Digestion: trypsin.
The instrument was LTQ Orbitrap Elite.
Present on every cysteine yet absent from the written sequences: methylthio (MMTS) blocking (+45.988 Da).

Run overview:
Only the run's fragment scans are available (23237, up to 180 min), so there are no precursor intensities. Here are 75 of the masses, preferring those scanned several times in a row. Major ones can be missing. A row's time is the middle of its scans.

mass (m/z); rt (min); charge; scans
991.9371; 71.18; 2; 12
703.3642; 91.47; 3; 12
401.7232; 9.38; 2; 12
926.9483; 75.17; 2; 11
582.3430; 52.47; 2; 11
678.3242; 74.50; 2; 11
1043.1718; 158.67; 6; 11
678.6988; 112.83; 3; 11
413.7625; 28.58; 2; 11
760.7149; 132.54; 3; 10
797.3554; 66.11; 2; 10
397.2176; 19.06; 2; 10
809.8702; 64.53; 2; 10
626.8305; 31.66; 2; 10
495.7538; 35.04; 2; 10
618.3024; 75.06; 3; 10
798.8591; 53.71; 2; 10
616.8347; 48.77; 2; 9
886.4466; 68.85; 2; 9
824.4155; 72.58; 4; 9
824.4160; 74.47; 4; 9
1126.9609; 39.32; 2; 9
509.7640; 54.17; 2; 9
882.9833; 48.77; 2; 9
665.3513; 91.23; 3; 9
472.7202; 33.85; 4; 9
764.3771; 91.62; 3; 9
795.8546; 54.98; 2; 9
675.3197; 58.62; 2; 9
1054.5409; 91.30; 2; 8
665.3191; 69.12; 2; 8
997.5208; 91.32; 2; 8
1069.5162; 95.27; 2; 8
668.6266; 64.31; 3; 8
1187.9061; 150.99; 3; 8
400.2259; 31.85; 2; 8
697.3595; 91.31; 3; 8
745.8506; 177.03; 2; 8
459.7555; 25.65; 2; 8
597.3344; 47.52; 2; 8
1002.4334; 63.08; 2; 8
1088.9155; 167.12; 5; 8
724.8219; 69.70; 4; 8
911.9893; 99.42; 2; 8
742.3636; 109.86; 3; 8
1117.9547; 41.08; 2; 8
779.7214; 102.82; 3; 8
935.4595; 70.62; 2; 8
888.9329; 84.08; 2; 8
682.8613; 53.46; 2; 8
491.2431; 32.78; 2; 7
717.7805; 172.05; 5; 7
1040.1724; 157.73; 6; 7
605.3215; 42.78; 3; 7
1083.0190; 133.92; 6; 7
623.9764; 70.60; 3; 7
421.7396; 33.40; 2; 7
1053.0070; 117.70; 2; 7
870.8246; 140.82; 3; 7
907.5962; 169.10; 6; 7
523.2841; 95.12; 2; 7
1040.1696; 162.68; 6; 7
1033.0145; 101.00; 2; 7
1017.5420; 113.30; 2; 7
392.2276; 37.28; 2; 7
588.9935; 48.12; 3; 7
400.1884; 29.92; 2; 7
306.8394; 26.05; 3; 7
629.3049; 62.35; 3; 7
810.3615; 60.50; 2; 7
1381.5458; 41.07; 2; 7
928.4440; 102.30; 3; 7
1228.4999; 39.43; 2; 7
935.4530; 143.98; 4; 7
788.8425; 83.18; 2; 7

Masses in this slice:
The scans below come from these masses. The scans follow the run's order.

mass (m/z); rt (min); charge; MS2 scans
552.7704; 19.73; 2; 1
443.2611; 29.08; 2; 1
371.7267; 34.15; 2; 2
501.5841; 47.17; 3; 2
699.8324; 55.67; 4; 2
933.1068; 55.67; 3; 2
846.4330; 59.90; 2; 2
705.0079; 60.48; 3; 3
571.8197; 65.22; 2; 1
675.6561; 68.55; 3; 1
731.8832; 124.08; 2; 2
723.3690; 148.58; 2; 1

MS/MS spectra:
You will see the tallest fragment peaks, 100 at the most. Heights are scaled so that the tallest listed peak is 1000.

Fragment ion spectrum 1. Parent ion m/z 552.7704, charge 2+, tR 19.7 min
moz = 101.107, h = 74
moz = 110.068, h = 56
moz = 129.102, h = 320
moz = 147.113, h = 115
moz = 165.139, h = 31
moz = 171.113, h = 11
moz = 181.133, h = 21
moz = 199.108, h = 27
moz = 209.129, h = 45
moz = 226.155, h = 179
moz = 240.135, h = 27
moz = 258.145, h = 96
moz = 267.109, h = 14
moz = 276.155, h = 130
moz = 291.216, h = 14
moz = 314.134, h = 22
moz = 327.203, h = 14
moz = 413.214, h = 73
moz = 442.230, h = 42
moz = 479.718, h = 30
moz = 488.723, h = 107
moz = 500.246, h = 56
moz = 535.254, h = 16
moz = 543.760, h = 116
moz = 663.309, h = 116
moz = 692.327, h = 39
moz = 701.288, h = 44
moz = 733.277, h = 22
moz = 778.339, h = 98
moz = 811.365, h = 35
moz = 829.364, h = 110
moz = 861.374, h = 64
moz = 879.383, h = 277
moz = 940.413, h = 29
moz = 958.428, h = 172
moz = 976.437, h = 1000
Explained peaks: 101.107 a1+; 129.102 y1-H2O+; 147.113 y1+; 171.113 internal PT-CO; 199.108 internal PT; 209.129 b2-NH3+; 226.155 b2+; 258.145 y2-H2O+; 267.109 internal HE; 276.155 y2+; 314.134 internal PTD; 327.203 b3+; 413.214 y3+; 442.230 b4+; 479.718 b8++; 488.723 y8++; 500.246 y4+; 543.760 precursor-H2O++; 663.309 y5+; 692.327 b6+; 701.288 internal PTDYSH; 778.339 y6+; 861.374 y7-H2O+; 879.383 y7+; 940.413 b8-H2O+; 958.428 b8+; 976.437 y8+
Candidate: KPTDYSHEK (very high, 99%)

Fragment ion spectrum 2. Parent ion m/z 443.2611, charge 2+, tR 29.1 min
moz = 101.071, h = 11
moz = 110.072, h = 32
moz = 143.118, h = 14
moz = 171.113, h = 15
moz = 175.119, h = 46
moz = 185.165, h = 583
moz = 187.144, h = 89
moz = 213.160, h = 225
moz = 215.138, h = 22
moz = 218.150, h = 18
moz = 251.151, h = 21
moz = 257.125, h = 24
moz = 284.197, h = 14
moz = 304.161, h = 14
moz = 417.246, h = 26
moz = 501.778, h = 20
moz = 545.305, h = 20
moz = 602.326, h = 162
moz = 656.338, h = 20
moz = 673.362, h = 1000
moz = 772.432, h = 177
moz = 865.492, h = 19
Explained peaks: 101.071 immonium Q; 143.118 internal VA-CO; 171.113 internal VA; 175.119 y1+; 185.165 a2+; 213.160 b2+; 257.125 internal AGQ; 284.197 b3+; 304.161 y2+; 417.246 y3+; 545.305 y4+; 602.326 y5+; 656.338 y6-NH3+; 673.362 y6+; 772.432 y7+
Candidate: IVAGQIER (very high, 99%)

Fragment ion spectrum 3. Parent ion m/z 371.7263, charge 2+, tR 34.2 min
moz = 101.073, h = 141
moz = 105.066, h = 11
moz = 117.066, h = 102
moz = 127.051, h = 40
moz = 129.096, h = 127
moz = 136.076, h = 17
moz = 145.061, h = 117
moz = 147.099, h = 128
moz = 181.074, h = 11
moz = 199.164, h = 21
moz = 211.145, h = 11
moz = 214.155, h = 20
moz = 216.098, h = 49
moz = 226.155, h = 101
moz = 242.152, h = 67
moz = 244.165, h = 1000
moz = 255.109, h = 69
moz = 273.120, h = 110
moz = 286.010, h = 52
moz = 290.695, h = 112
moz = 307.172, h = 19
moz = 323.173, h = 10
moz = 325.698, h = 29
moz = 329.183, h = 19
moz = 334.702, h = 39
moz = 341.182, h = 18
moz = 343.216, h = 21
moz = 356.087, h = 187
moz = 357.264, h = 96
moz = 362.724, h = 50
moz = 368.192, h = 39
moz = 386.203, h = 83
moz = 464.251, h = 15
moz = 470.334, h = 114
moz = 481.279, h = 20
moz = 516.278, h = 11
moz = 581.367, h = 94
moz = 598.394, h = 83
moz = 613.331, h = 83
Explained peaks: 117.066 a2+; 127.051 b2-H2O+; 145.061 b2+; 211.145 internal IP; 214.155 internal QL-CO; 216.098 internal SQ; 226.155 y2-H2O+; 242.152 internal QL; 244.165 y2+; 255.109 b3-H2O+; 273.120 b3+; 329.183 internal SQL; 334.702 y6-NH3++; 343.216 y6++; 362.724 precursor-H2O++; 368.192 b4-H2O+; 386.203 b4+; 470.334 y4+; 481.279 b5-H2O+; 581.367 y5-NH3+; 598.394 y5+
Candidate: GSQLIPK (very high, 98%)

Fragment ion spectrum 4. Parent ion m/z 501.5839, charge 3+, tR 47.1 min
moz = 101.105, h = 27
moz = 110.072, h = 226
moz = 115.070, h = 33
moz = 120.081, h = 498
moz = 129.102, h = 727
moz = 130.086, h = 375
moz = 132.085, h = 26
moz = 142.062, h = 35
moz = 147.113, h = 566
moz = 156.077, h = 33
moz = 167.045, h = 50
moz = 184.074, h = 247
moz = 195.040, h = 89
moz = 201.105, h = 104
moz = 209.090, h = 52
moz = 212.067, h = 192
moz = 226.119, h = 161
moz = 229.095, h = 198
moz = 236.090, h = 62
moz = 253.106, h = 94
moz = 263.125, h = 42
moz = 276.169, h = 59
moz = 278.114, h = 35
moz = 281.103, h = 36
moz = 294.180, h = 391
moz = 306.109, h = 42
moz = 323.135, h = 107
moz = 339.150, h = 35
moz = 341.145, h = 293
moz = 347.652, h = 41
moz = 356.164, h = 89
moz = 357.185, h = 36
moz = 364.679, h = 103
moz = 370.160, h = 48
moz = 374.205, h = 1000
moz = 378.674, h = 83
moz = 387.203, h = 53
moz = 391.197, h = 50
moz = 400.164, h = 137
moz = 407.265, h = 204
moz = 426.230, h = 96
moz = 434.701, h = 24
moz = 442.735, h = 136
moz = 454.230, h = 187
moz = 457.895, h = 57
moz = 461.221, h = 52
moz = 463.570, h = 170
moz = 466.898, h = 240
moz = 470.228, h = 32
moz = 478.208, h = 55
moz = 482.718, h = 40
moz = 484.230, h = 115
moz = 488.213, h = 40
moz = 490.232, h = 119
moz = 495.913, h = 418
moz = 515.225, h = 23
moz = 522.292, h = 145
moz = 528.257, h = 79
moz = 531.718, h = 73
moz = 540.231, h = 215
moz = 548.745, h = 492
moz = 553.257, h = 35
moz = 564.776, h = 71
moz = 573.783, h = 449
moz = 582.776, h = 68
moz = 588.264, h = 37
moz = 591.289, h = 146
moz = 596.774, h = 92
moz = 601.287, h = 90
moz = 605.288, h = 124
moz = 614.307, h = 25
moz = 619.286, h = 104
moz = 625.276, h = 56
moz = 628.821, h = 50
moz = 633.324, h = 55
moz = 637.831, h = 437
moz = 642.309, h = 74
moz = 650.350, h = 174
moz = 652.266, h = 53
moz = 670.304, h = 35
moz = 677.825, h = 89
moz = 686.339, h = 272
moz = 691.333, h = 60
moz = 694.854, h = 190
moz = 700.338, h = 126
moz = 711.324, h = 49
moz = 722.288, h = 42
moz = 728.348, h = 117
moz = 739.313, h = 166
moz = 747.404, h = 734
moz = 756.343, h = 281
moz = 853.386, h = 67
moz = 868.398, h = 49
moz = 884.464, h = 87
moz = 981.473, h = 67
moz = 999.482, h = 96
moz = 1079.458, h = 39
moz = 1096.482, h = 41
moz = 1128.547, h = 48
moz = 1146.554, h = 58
Explained peaks: 110.072 immonium H; 120.081 immonium F; 129.102 y1-H2O+; 130.086 y1-NH3+; 147.113 y1+; 212.067 b2-NH3+; 226.119 internal PQ; 229.095 b2+; 276.169 y2-H2O+; 294.180 y2+; 341.145 internal PQD; 357.185 b3+; 370.160 b6-NH3++; 374.205 y6++; 378.674 b6++; 391.197 internal KFD; 400.164 internal FDH; 407.265 y3+; 442.735 y7++; 454.230 internal PQDI; 463.570 y11+++; 478.208 internal DHPQ; 482.718 b8-NH3++; 495.913 precursor-NH3+++; 522.292 y4+; 528.257 internal KFDH; 540.231 b9-NH3++; 548.745 b9++; 564.776 y9-H2O++; 573.783 y9++; 591.289 a5+; 596.774 b10-NH3++; 605.288 b10++; 619.286 b5+; 628.821 y10-H2O++; 633.324 y5-NH3+; 637.831 y10++; 650.350 y5+; 670.304 b11-NH3++; 686.339 y11-NH3++; 694.854 y11++; 728.348 a6+; 739.313 b6-NH3+; 747.404 y6+; 756.343 b6+; 853.386 b7+; 884.464 y7+; 999.482 y8+; 1079.458 b9-NH3+; 1096.482 b9+; 1128.547 y9-H2O+; 1146.554 y9+
Candidate: NNKFDHPQDIFK (very high, 99%)

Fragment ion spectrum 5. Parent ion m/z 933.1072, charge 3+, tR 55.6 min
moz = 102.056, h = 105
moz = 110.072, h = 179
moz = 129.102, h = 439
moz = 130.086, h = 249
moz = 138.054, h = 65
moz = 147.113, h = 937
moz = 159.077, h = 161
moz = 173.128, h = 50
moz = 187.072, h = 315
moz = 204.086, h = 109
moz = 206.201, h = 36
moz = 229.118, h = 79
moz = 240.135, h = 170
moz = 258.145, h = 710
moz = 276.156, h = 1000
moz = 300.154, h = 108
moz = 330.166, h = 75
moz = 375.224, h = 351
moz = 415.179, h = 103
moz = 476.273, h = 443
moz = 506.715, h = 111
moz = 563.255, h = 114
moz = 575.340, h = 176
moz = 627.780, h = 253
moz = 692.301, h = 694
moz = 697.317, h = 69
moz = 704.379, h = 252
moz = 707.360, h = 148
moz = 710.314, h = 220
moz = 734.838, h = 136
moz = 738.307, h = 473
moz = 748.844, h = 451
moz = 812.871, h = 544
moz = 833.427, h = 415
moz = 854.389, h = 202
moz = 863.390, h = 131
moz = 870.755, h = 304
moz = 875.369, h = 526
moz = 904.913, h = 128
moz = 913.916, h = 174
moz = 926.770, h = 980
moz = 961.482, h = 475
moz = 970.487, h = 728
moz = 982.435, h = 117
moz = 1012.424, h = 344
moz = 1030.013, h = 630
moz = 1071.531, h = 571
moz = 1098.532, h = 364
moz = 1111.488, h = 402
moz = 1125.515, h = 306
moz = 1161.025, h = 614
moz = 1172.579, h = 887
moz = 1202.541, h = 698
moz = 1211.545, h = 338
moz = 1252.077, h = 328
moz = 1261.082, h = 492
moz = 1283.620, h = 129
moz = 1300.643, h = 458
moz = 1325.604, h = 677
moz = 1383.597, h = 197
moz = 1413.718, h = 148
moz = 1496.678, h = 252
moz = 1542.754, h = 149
Explained peaks: 102.056 immonium E; 110.072 immonium H; 129.102 y1-H2O+; 130.086 y1-NH3+; 147.113 y1+; 159.077 a2+; 187.072 b2+; 229.118 internal LD; 258.145 y2-H2O+; 276.156 y2+; 300.154 b3+; 330.166 internal EVT; 375.224 y3+; 415.179 b4+; 476.273 y4+; 506.715 b9++; 563.255 b10++; 575.340 y5+; 627.780 b11++; 692.301 b12++; 704.379 y6+; 707.360 y12++; 710.314 a7+; 738.307 b7+; 748.844 b13++; 812.871 b14++; 833.427 y7+; 854.389 b15-H2O++; 863.390 b15++; 870.755 y22+++; 875.369 b8+; 904.913 b16-H2O++; 913.916 b16++; 926.770 precursor-H2O+++; 961.482 y16++; 970.487 y8+; 982.435 b17++; 1012.424 b9+; 1030.013 y17++; 1071.531 y9+; 1098.532 y18++; 1111.488 b19++; 1125.515 b10+; 1161.025 b20++; 1172.579 y10+; 1202.541 b21-H2O++; 1211.545 b21++; 1252.077 b22-H2O++; 1261.082 b22++; 1283.620 y11-NH3+; 1300.643 y11+; 1325.604 b23++; 1383.597 b12+; 1413.718 y12+; 1496.678 b13+; 1542.754 y13+
Candidate: GELDDAHHHIEELQTTHEEVTVEK picked at isotope +1 (very high, 99%)

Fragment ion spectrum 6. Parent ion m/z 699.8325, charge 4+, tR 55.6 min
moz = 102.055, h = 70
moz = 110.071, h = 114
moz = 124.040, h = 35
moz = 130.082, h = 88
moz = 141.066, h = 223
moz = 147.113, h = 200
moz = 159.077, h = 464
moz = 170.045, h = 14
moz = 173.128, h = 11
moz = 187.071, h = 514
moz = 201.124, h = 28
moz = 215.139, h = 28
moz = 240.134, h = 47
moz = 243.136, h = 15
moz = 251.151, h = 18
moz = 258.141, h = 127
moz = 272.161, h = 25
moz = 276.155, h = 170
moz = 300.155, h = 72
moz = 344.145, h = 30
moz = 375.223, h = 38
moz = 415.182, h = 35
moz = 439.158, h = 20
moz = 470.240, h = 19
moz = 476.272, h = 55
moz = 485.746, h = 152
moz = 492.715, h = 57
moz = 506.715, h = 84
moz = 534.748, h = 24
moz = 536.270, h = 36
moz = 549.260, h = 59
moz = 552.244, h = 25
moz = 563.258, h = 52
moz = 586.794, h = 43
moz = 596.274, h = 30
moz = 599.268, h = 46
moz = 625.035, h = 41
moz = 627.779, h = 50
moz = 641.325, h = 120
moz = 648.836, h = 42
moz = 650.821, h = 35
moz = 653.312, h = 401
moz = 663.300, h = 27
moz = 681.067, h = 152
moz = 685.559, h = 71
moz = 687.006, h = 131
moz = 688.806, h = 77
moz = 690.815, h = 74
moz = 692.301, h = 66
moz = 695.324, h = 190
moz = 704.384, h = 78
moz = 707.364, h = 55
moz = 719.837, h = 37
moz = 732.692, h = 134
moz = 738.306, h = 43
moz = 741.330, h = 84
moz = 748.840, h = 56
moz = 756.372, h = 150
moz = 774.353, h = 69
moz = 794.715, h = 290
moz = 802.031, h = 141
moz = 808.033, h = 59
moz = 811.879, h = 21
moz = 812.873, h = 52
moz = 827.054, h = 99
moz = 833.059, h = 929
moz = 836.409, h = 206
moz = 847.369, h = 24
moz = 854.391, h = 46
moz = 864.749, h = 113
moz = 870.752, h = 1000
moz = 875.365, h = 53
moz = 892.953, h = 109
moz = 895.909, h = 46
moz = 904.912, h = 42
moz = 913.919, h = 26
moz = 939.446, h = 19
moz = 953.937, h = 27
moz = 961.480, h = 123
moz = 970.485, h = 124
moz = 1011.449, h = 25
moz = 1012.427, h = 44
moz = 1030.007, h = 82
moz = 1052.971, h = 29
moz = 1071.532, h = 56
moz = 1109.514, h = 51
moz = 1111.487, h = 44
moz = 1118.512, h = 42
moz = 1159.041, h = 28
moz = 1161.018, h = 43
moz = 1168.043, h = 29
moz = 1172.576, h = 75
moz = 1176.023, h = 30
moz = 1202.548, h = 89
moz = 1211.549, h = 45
Explained peaks: 102.055 immonium E; 110.071 immonium H; 147.113 y1+; 159.077 a2+; 173.128 internal VT-CO; 187.071 b2+; 201.124 internal VT; 215.139 internal EL-CO; 243.136 internal EL; 251.151 internal HI; 258.141 y2-H2O+; 272.161 a3+; 276.155 y2+; 300.155 b3+; 344.145 internal LDD; 375.223 y3+; 415.182 b4+; 439.158 internal DDAH; 476.272 y4+; 485.746 y8++; 506.715 b9++; 536.270 y9++; 563.258 b10++; 586.794 y10++; 627.779 b11++; 641.325 y16+++; 650.821 y11++; 653.312 y22++++; 687.006 y17+++; 692.301 b12++; 695.324 precursor-H2O++++; 704.384 y6+; 707.364 y12++; 732.692 y18+++; 738.306 b7+; 741.330 b19+++; 748.840 b13++; 756.372 y19+++; 774.353 b20+++; 794.715 y20+++; 808.033 b21+++; 812.873 b14++; 833.059 y21+++; 836.409 y14++; 847.369 a8+; 854.391 b15-H2O++; 870.752 y22+++; 875.365 b8+; 892.953 y15++; 904.912 b16-H2O++; 913.919 b16++; 961.480 y16++; 970.485 y8+; 1012.427 b9+; 1030.007 y17++; 1071.532 y9+; 1111.487 b19++; 1161.018 b20++; 1172.576 y10+; 1202.548 b21-H2O++; 1211.549 b21++
Candidate: GELDDAHHHIEELQTTHEEVTVEK (very high, 99%)

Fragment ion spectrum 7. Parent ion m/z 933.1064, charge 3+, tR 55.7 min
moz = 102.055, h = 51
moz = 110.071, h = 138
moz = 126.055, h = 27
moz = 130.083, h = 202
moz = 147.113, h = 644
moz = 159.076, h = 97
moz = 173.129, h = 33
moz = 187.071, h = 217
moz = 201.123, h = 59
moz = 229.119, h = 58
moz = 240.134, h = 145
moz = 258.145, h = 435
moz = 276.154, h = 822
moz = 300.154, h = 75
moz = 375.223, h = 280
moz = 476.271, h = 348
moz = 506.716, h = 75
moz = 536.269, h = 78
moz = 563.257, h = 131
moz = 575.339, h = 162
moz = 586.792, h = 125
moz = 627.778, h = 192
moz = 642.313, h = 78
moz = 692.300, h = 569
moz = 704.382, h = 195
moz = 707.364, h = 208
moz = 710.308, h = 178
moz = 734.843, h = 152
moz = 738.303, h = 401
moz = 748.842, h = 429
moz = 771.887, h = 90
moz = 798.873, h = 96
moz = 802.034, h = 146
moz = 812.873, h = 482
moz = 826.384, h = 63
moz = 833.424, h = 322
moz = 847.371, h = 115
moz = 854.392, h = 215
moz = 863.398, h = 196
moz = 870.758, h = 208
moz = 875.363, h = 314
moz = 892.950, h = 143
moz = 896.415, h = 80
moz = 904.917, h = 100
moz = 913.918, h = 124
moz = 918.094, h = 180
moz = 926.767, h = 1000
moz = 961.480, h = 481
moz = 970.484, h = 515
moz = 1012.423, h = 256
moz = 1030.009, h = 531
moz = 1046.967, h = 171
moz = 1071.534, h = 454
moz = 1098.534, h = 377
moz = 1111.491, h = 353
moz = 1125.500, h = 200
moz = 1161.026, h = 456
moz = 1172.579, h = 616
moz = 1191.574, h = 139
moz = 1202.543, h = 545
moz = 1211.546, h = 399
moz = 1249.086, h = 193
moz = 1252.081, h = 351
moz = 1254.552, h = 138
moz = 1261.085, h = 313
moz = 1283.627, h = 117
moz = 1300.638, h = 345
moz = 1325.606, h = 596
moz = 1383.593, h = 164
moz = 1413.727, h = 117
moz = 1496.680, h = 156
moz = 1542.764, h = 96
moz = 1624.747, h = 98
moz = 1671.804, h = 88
Explained peaks: 102.055 immonium E; 110.071 immonium H; 147.113 y1+; 159.076 a2+; 173.129 internal VT-CO; 187.071 b2+; 201.123 internal VT; 229.119 internal LD; 258.145 y2-H2O+; 276.154 y2+; 300.154 b3+; 375.223 y3+; 476.271 y4+; 506.716 b9++; 536.269 y9++; 563.257 b10++; 575.339 y5+; 586.792 y10++; 627.778 b11++; 642.313 y11-NH3++; 692.300 b12++; 704.382 y6+; 707.364 y12++; 710.308 a7+; 738.303 b7+; 748.842 b13++; 771.887 y13++; 812.873 b14++; 833.424 y7+; 847.371 a8+; 854.392 b15-H2O++; 863.398 b15++; 870.758 y22+++; 875.363 b8+; 892.950 y15++; 904.917 b16-H2O++; 913.918 b16++; 926.767 precursor-H2O+++; 961.480 y16++; 970.484 y8+; 1012.423 b9+; 1030.009 y17++; 1046.967 b18++; 1071.534 y9+; 1098.534 y18++; 1111.491 b19++; 1125.500 b10+; 1161.026 b20++; 1172.579 y10+; 1191.574 y20++; 1202.543 b21-H2O++; 1211.546 b21++; 1249.086 y21++; 1252.081 b22-H2O++; 1254.552 b11+; 1261.085 b22++; 1300.638 y11+; 1325.606 b23++; 1383.593 b12+; 1413.727 y12+; 1496.680 b13+; 1542.764 y13+; 1624.747 b14+; 1671.804 y14+
Candidate: GELDDAHHHIEELQTTHEEVTVEK picked at isotope +1 (very high, 99%)

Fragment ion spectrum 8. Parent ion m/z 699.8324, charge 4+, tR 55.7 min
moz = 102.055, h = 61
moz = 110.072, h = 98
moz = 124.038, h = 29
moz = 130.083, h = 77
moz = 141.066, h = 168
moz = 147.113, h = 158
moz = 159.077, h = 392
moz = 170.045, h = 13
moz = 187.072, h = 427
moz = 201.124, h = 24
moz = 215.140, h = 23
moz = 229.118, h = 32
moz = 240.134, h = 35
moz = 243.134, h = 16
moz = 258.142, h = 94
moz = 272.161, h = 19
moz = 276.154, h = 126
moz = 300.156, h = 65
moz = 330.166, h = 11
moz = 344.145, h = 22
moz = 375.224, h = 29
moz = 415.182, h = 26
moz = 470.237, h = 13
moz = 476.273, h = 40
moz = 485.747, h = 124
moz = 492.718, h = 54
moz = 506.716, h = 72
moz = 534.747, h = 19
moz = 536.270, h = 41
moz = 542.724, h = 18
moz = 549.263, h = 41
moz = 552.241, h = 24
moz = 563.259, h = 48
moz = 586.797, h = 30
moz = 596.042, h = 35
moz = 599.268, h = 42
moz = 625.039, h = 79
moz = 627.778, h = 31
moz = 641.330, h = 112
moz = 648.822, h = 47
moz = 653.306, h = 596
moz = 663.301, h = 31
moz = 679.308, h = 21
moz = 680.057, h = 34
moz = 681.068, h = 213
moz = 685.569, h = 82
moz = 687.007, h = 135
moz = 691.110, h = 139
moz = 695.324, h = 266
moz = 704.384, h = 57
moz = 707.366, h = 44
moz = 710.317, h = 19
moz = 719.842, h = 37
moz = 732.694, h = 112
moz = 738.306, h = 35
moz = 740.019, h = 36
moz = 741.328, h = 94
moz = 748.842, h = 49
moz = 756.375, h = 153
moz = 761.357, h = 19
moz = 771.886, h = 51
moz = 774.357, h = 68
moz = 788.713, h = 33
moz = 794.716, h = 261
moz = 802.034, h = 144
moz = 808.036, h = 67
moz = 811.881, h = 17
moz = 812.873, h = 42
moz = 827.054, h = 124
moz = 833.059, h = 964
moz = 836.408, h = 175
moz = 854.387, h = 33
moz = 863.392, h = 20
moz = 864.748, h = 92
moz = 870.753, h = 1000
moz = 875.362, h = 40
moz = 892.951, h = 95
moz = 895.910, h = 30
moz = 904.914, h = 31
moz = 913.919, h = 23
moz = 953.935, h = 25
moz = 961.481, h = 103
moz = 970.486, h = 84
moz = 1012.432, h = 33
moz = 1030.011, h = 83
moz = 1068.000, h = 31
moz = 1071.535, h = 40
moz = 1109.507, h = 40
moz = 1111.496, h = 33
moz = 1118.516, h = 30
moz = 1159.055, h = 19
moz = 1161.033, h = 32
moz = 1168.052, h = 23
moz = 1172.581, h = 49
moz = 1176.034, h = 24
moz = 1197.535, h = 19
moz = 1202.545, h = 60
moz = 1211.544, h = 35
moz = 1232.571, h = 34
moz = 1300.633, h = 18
The same precursor as scan 6 and at about the same time. The peaks in common include scan 6's y16++, y17++, y17+++, y18+++, y19+++, y20+++, y21+++ and y22+++.
Explained peaks: 102.055 immonium E; 110.072 immonium H; 147.113 y1+; 159.077 a2+; 187.072 b2+; 201.124 internal VT; 215.140 internal EL-CO; 229.118 internal LD; 243.134 internal EL; 258.142 y2-H2O+; 272.161 a3+; 276.154 y2+; 300.156 b3+; 330.166 internal EVT; 344.145 internal LDD; 375.224 y3+; 415.182 b4+; 476.273 y4+; 485.747 y8++; 506.716 b9++; 536.270 y9++; 563.259 b10++; 586.797 y10++; 627.778 b11++; 687.007 y17+++; 695.324 precursor-H2O++++; 704.384 y6+; 707.366 y12++; 732.694 y18+++; 738.306 b7+; 741.328 b19+++; 748.842 b13++; 756.375 y19+++; 771.886 y13++; 774.357 b20+++; 794.716 y20+++; 808.036 b21+++; 812.873 b14++; 833.059 y21+++; 836.408 y14++; 854.387 b15-H2O++; 863.392 b15++; 870.753 y22+++; 875.362 b8+; 892.951 y15++; 904.914 b16-H2O++; 913.919 b16++; 961.481 y16++; 970.486 y8+; 1012.432 b9+; 1030.011 y17++; 1071.535 y9+; 1111.496 b19++; 1161.033 b20++; 1172.581 y10+; 1202.545 b21-H2O++; 1211.544 b21++; 1300.633 y11+
Candidate: GELDDAHHHIEELQTTHEEVTVEK (very high, 99%)

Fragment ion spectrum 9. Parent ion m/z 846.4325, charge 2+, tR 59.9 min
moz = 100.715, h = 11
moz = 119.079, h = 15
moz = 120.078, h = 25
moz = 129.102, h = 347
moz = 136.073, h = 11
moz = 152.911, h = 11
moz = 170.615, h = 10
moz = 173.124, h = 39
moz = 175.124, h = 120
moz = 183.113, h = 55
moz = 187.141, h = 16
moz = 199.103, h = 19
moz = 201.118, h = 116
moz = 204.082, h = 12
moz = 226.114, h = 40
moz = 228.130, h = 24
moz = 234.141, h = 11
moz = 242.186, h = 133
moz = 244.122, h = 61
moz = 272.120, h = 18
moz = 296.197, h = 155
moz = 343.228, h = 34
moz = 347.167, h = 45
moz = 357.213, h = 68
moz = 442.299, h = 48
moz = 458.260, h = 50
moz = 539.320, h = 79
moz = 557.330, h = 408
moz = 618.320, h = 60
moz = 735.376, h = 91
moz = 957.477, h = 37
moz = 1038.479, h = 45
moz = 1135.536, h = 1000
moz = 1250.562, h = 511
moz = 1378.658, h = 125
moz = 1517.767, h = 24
Explained peaks: 183.113 b2-H2O+; 242.186 internal IK; 296.197 b3-H2O+; 347.167 y3+; 357.213 internal IKD; 442.299 b4+; 458.260 internal TIKD; 539.320 b5-H2O+; 557.330 b5+; 735.376 y6+; 957.477 b9+; 1038.479 y9+; 1135.536 y10+; 1250.562 y11+; 1378.658 y12+; 1517.767 b14+
Candidate: VTIKDPSTDQFLGDR (very high, 99%)

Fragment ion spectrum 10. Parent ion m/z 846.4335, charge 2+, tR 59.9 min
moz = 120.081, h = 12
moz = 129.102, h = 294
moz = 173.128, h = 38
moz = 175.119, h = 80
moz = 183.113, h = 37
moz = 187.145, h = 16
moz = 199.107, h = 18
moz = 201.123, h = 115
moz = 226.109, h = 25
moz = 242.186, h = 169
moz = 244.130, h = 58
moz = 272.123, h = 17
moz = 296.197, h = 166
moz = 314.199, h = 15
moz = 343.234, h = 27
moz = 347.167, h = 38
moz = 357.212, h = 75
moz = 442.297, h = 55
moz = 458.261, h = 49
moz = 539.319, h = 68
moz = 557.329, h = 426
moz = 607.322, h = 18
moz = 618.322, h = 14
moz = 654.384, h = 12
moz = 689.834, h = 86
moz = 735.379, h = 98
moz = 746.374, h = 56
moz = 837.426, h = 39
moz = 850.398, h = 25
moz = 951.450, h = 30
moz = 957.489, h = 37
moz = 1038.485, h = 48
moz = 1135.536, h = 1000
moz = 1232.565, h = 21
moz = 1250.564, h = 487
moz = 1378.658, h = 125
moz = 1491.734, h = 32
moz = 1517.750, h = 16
Same precursor as scan 9 and at about the same time. The peaks in common include that scan's b9+, b14+, y3+, y6+, y9+, y10+, y11+ and y12+.
Explained peaks: 120.081 immonium F; 173.128 a2+; 175.119 y1+; 183.113 b2-H2O+; 201.123 b2+; 242.186 internal IK; 244.130 internal KD; 296.197 b3-H2O+; 343.234 internal TIK; 347.167 y3+; 357.212 internal IKD; 458.261 internal TIKD; 539.319 b5-H2O+; 557.329 b5+; 607.322 y5+; 654.384 b6+; 689.834 y12++; 735.379 y6+; 746.374 y13++; 837.426 precursor-H2O++; 850.398 y7+; 951.450 y8+; 957.489 b9+; 1038.485 y9+; 1135.536 y10+; 1232.565 y11-H2O+; 1250.564 y11+; 1378.658 y12+; 1491.734 y13+; 1517.750 b14+
Candidate: VTIKDPSTDQFLGDR (very high, 99%)

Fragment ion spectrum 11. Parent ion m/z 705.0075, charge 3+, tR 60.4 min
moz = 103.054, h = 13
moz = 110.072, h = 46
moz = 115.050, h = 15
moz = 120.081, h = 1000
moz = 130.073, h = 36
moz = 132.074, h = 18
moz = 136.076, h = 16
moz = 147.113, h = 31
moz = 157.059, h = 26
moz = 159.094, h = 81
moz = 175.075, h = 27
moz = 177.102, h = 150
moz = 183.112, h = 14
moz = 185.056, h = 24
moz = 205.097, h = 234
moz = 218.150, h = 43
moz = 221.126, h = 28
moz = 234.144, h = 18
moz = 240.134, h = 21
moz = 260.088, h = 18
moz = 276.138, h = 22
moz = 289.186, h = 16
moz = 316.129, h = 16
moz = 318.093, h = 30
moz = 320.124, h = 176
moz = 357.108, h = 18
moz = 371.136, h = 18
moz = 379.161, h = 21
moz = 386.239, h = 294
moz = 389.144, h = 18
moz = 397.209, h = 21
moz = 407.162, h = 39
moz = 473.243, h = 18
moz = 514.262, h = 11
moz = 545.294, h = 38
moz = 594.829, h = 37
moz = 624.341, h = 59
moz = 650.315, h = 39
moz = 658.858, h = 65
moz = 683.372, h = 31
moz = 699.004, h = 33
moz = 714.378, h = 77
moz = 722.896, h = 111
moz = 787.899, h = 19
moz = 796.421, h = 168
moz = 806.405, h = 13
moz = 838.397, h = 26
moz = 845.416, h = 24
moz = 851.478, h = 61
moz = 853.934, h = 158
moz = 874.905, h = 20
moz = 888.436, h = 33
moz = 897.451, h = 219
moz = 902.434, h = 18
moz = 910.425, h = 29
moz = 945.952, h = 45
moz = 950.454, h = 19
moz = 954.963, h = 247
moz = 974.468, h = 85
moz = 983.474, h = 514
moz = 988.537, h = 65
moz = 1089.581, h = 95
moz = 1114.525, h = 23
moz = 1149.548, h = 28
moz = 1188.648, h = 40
Explained peaks: 110.072 immonium H; 120.081 immonium F; 147.113 y1+; 177.102 a2+; 205.097 b2+; 218.150 y2+; 240.134 internal PAA; 260.088 internal GDS; 289.186 y3+; 318.093 internal DSD; 320.124 b3+; 386.239 y4+; 389.144 b4-H2O+; 545.294 y10++; 594.829 y11++; 624.341 y6+; 658.858 y12++; 699.004 precursor-H2O+++; 714.378 y13-NH3++; 796.421 y14++; 845.416 y15-NH3++; 851.478 y8+; 853.934 y15++; 897.451 y16++; 945.952 y17-H2O++; 954.963 y17++; 974.468 y18-H2O++; 983.474 y18++; 988.537 y9+; 1089.581 y10+; 1188.648 y11+
Candidate: FGDSDFQQVTHQVTHPAAK (very high, 99%)

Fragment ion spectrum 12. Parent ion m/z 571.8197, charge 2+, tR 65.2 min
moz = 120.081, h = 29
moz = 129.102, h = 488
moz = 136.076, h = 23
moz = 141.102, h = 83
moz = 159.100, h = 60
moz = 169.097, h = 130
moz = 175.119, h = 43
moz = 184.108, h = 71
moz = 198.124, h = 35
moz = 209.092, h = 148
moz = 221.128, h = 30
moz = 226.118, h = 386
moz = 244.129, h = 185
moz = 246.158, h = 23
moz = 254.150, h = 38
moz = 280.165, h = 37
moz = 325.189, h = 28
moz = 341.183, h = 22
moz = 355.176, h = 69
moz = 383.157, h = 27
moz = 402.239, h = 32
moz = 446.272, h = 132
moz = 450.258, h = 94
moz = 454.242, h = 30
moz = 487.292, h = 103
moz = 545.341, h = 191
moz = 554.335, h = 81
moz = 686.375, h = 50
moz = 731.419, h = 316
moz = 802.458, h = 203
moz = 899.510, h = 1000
Explained peaks: 141.102 internal PA-CO; 169.097 internal PA; 175.119 y1+; 226.118 b2-H2O+; 244.129 b2+; 246.158 y2+; 341.183 b3+; 355.176 internal PAW; 446.272 y4+; 450.258 y8++; 454.242 internal PAWV; 545.341 y5+; 731.419 y6+; 802.458 y7+; 899.510 y8+
Candidate: DKPAWVSIAR (very high, 99%)

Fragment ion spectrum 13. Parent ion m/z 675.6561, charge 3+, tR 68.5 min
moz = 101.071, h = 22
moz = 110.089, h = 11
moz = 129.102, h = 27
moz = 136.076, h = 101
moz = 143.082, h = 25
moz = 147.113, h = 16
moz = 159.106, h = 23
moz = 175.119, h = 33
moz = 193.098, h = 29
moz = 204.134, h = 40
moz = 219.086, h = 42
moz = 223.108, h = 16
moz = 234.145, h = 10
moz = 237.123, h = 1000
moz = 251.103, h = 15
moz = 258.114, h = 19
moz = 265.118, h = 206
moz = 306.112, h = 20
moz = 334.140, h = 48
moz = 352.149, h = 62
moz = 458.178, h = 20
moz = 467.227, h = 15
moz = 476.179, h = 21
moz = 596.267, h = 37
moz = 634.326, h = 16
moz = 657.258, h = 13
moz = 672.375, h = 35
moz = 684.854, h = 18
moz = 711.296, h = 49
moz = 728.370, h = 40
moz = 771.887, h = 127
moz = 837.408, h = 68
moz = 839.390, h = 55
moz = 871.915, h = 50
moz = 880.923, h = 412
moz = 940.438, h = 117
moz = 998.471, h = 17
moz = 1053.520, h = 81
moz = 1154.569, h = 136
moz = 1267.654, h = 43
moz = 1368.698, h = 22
Explained peaks: 136.076 immonium Y; 175.119 y1+; 223.108 internal YS-CO; 237.123 a2+; 251.103 internal YS; 265.118 b2+; 306.112 internal SMS; 334.140 b3-H2O+; 352.149 b3+; 467.227 y3+; 596.267 y4+; 634.326 y10++; 657.258 b6+; 684.854 y11++; 711.296 y5+; 728.370 y12++; 771.887 y13++; 837.408 y14++; 839.390 y6+; 871.915 y15-H2O++; 880.923 y15++; 940.438 y7+; 1053.520 y8+; 1154.569 y9+; 1267.654 y10+; 1368.698 y11+
Candidate: TYSMSSTLTLTKDEYER (very high, 99%)

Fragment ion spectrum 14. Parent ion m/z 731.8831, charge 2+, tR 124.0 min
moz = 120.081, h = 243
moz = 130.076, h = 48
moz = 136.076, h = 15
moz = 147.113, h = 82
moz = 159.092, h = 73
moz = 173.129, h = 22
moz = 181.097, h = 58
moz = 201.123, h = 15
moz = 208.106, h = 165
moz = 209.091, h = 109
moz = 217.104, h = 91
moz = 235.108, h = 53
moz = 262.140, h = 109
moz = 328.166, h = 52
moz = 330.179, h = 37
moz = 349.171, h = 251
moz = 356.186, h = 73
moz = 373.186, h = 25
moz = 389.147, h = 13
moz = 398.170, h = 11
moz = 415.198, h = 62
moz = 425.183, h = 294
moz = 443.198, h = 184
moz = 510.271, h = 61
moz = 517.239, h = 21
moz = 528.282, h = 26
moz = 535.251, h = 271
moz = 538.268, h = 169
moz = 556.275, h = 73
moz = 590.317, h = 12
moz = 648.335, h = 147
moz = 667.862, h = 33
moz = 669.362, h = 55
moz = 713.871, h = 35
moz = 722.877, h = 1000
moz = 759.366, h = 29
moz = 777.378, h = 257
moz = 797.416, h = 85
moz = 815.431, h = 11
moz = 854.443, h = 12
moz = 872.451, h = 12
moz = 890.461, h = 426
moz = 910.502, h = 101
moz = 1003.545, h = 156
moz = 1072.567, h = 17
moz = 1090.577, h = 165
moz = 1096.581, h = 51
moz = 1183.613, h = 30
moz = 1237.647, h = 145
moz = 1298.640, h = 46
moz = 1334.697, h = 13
Explained peaks: 120.081 immonium F; 147.113 y1+; 159.092 immonium W; 173.129 internal TV-CO; 201.123 internal TV; 208.106 b2-H2O+; 209.091 b2-NH3+; 262.140 y2+; 349.171 y3+; 373.186 b3+; 389.147 internal WSD; 517.239 y4-H2O+; 535.251 y4+; 556.275 b5-NH3+; 648.335 y5+; 669.362 b6-NH3+; 722.877 precursor-H2O++; 759.366 y6-H2O+; 777.378 y6+; 797.416 b7-H2O+; 815.431 b7+; 872.451 y7-H2O+; 890.461 y7+; 910.502 b8-H2O+; 1072.567 y9-H2O+; 1090.577 y9+; 1096.581 b9-H2O+; 1183.613 b10-H2O+; 1237.647 y10+; 1298.640 b11-H2O+; 1334.697 y11+
Candidate: QPFTVLEIWSDK (moderate, 65%) / QPFTLVEIWSDK (very low, 10%)
The order of two neighbouring residues is in doubt.

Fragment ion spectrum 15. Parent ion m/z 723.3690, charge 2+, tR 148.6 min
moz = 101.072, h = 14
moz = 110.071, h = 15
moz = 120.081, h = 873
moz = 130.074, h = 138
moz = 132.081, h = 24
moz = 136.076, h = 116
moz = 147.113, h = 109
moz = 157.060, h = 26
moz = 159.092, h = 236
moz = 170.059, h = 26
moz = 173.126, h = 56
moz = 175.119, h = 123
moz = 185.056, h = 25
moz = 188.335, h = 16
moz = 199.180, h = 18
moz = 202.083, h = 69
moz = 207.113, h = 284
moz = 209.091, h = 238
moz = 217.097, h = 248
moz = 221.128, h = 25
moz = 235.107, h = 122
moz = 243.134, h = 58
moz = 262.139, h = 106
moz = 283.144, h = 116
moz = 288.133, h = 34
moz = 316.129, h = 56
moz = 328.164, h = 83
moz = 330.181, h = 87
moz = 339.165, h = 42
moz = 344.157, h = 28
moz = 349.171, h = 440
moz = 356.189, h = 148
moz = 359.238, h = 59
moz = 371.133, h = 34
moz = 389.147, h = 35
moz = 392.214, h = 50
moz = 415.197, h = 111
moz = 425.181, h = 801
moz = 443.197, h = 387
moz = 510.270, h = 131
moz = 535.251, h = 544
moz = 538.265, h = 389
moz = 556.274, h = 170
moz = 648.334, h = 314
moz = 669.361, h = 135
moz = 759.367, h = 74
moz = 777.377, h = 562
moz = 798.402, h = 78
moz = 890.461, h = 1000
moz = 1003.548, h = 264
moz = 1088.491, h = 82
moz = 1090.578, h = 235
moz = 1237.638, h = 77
Explained peaks: 101.072 immonium Q; 120.081 immonium F; 147.113 y1+; 159.092 immonium W; 209.091 b2+; 243.134 internal LE; 262.139 y2+; 328.164 a3+; 349.171 y3+; 371.133 internal WSD-H2O; 389.147 internal WSD; 535.251 y4+; 538.265 b5-H2O+; 556.274 b5+; 648.334 y5+; 669.361 b6+; 759.367 y6-H2O+; 777.377 y6+; 798.402 b7+; 890.461 y7+; 1090.578 y9+; 1237.638 y10+
Candidate: (pyro)-QPFTVLEIWSDK (moderate, 75%)

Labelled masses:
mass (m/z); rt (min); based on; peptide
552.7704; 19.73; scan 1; KPTDYSHEK
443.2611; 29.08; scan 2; IVAGQIER
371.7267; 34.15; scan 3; GSQLIPK
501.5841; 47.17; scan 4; NNKFDHPQDIFK
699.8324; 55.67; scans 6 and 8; GELDDAHHHIEELQTTHEEVTVEK
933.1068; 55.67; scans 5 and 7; GELDDAHHHIEELQTTHEEVTVEK picked at isotope +1
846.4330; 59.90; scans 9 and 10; VTIKDPSTDQFLGDR
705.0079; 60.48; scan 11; FGDSDFQQVTHQVTHPAAK
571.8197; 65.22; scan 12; DKPAWVSIAR
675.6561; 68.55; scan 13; TYSMSSTLTLTKDEYER
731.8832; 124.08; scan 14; QPFTVLEIWSDK (uncertain)
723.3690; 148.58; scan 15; (pyro)-QPFTVLEIWSDK (uncertain)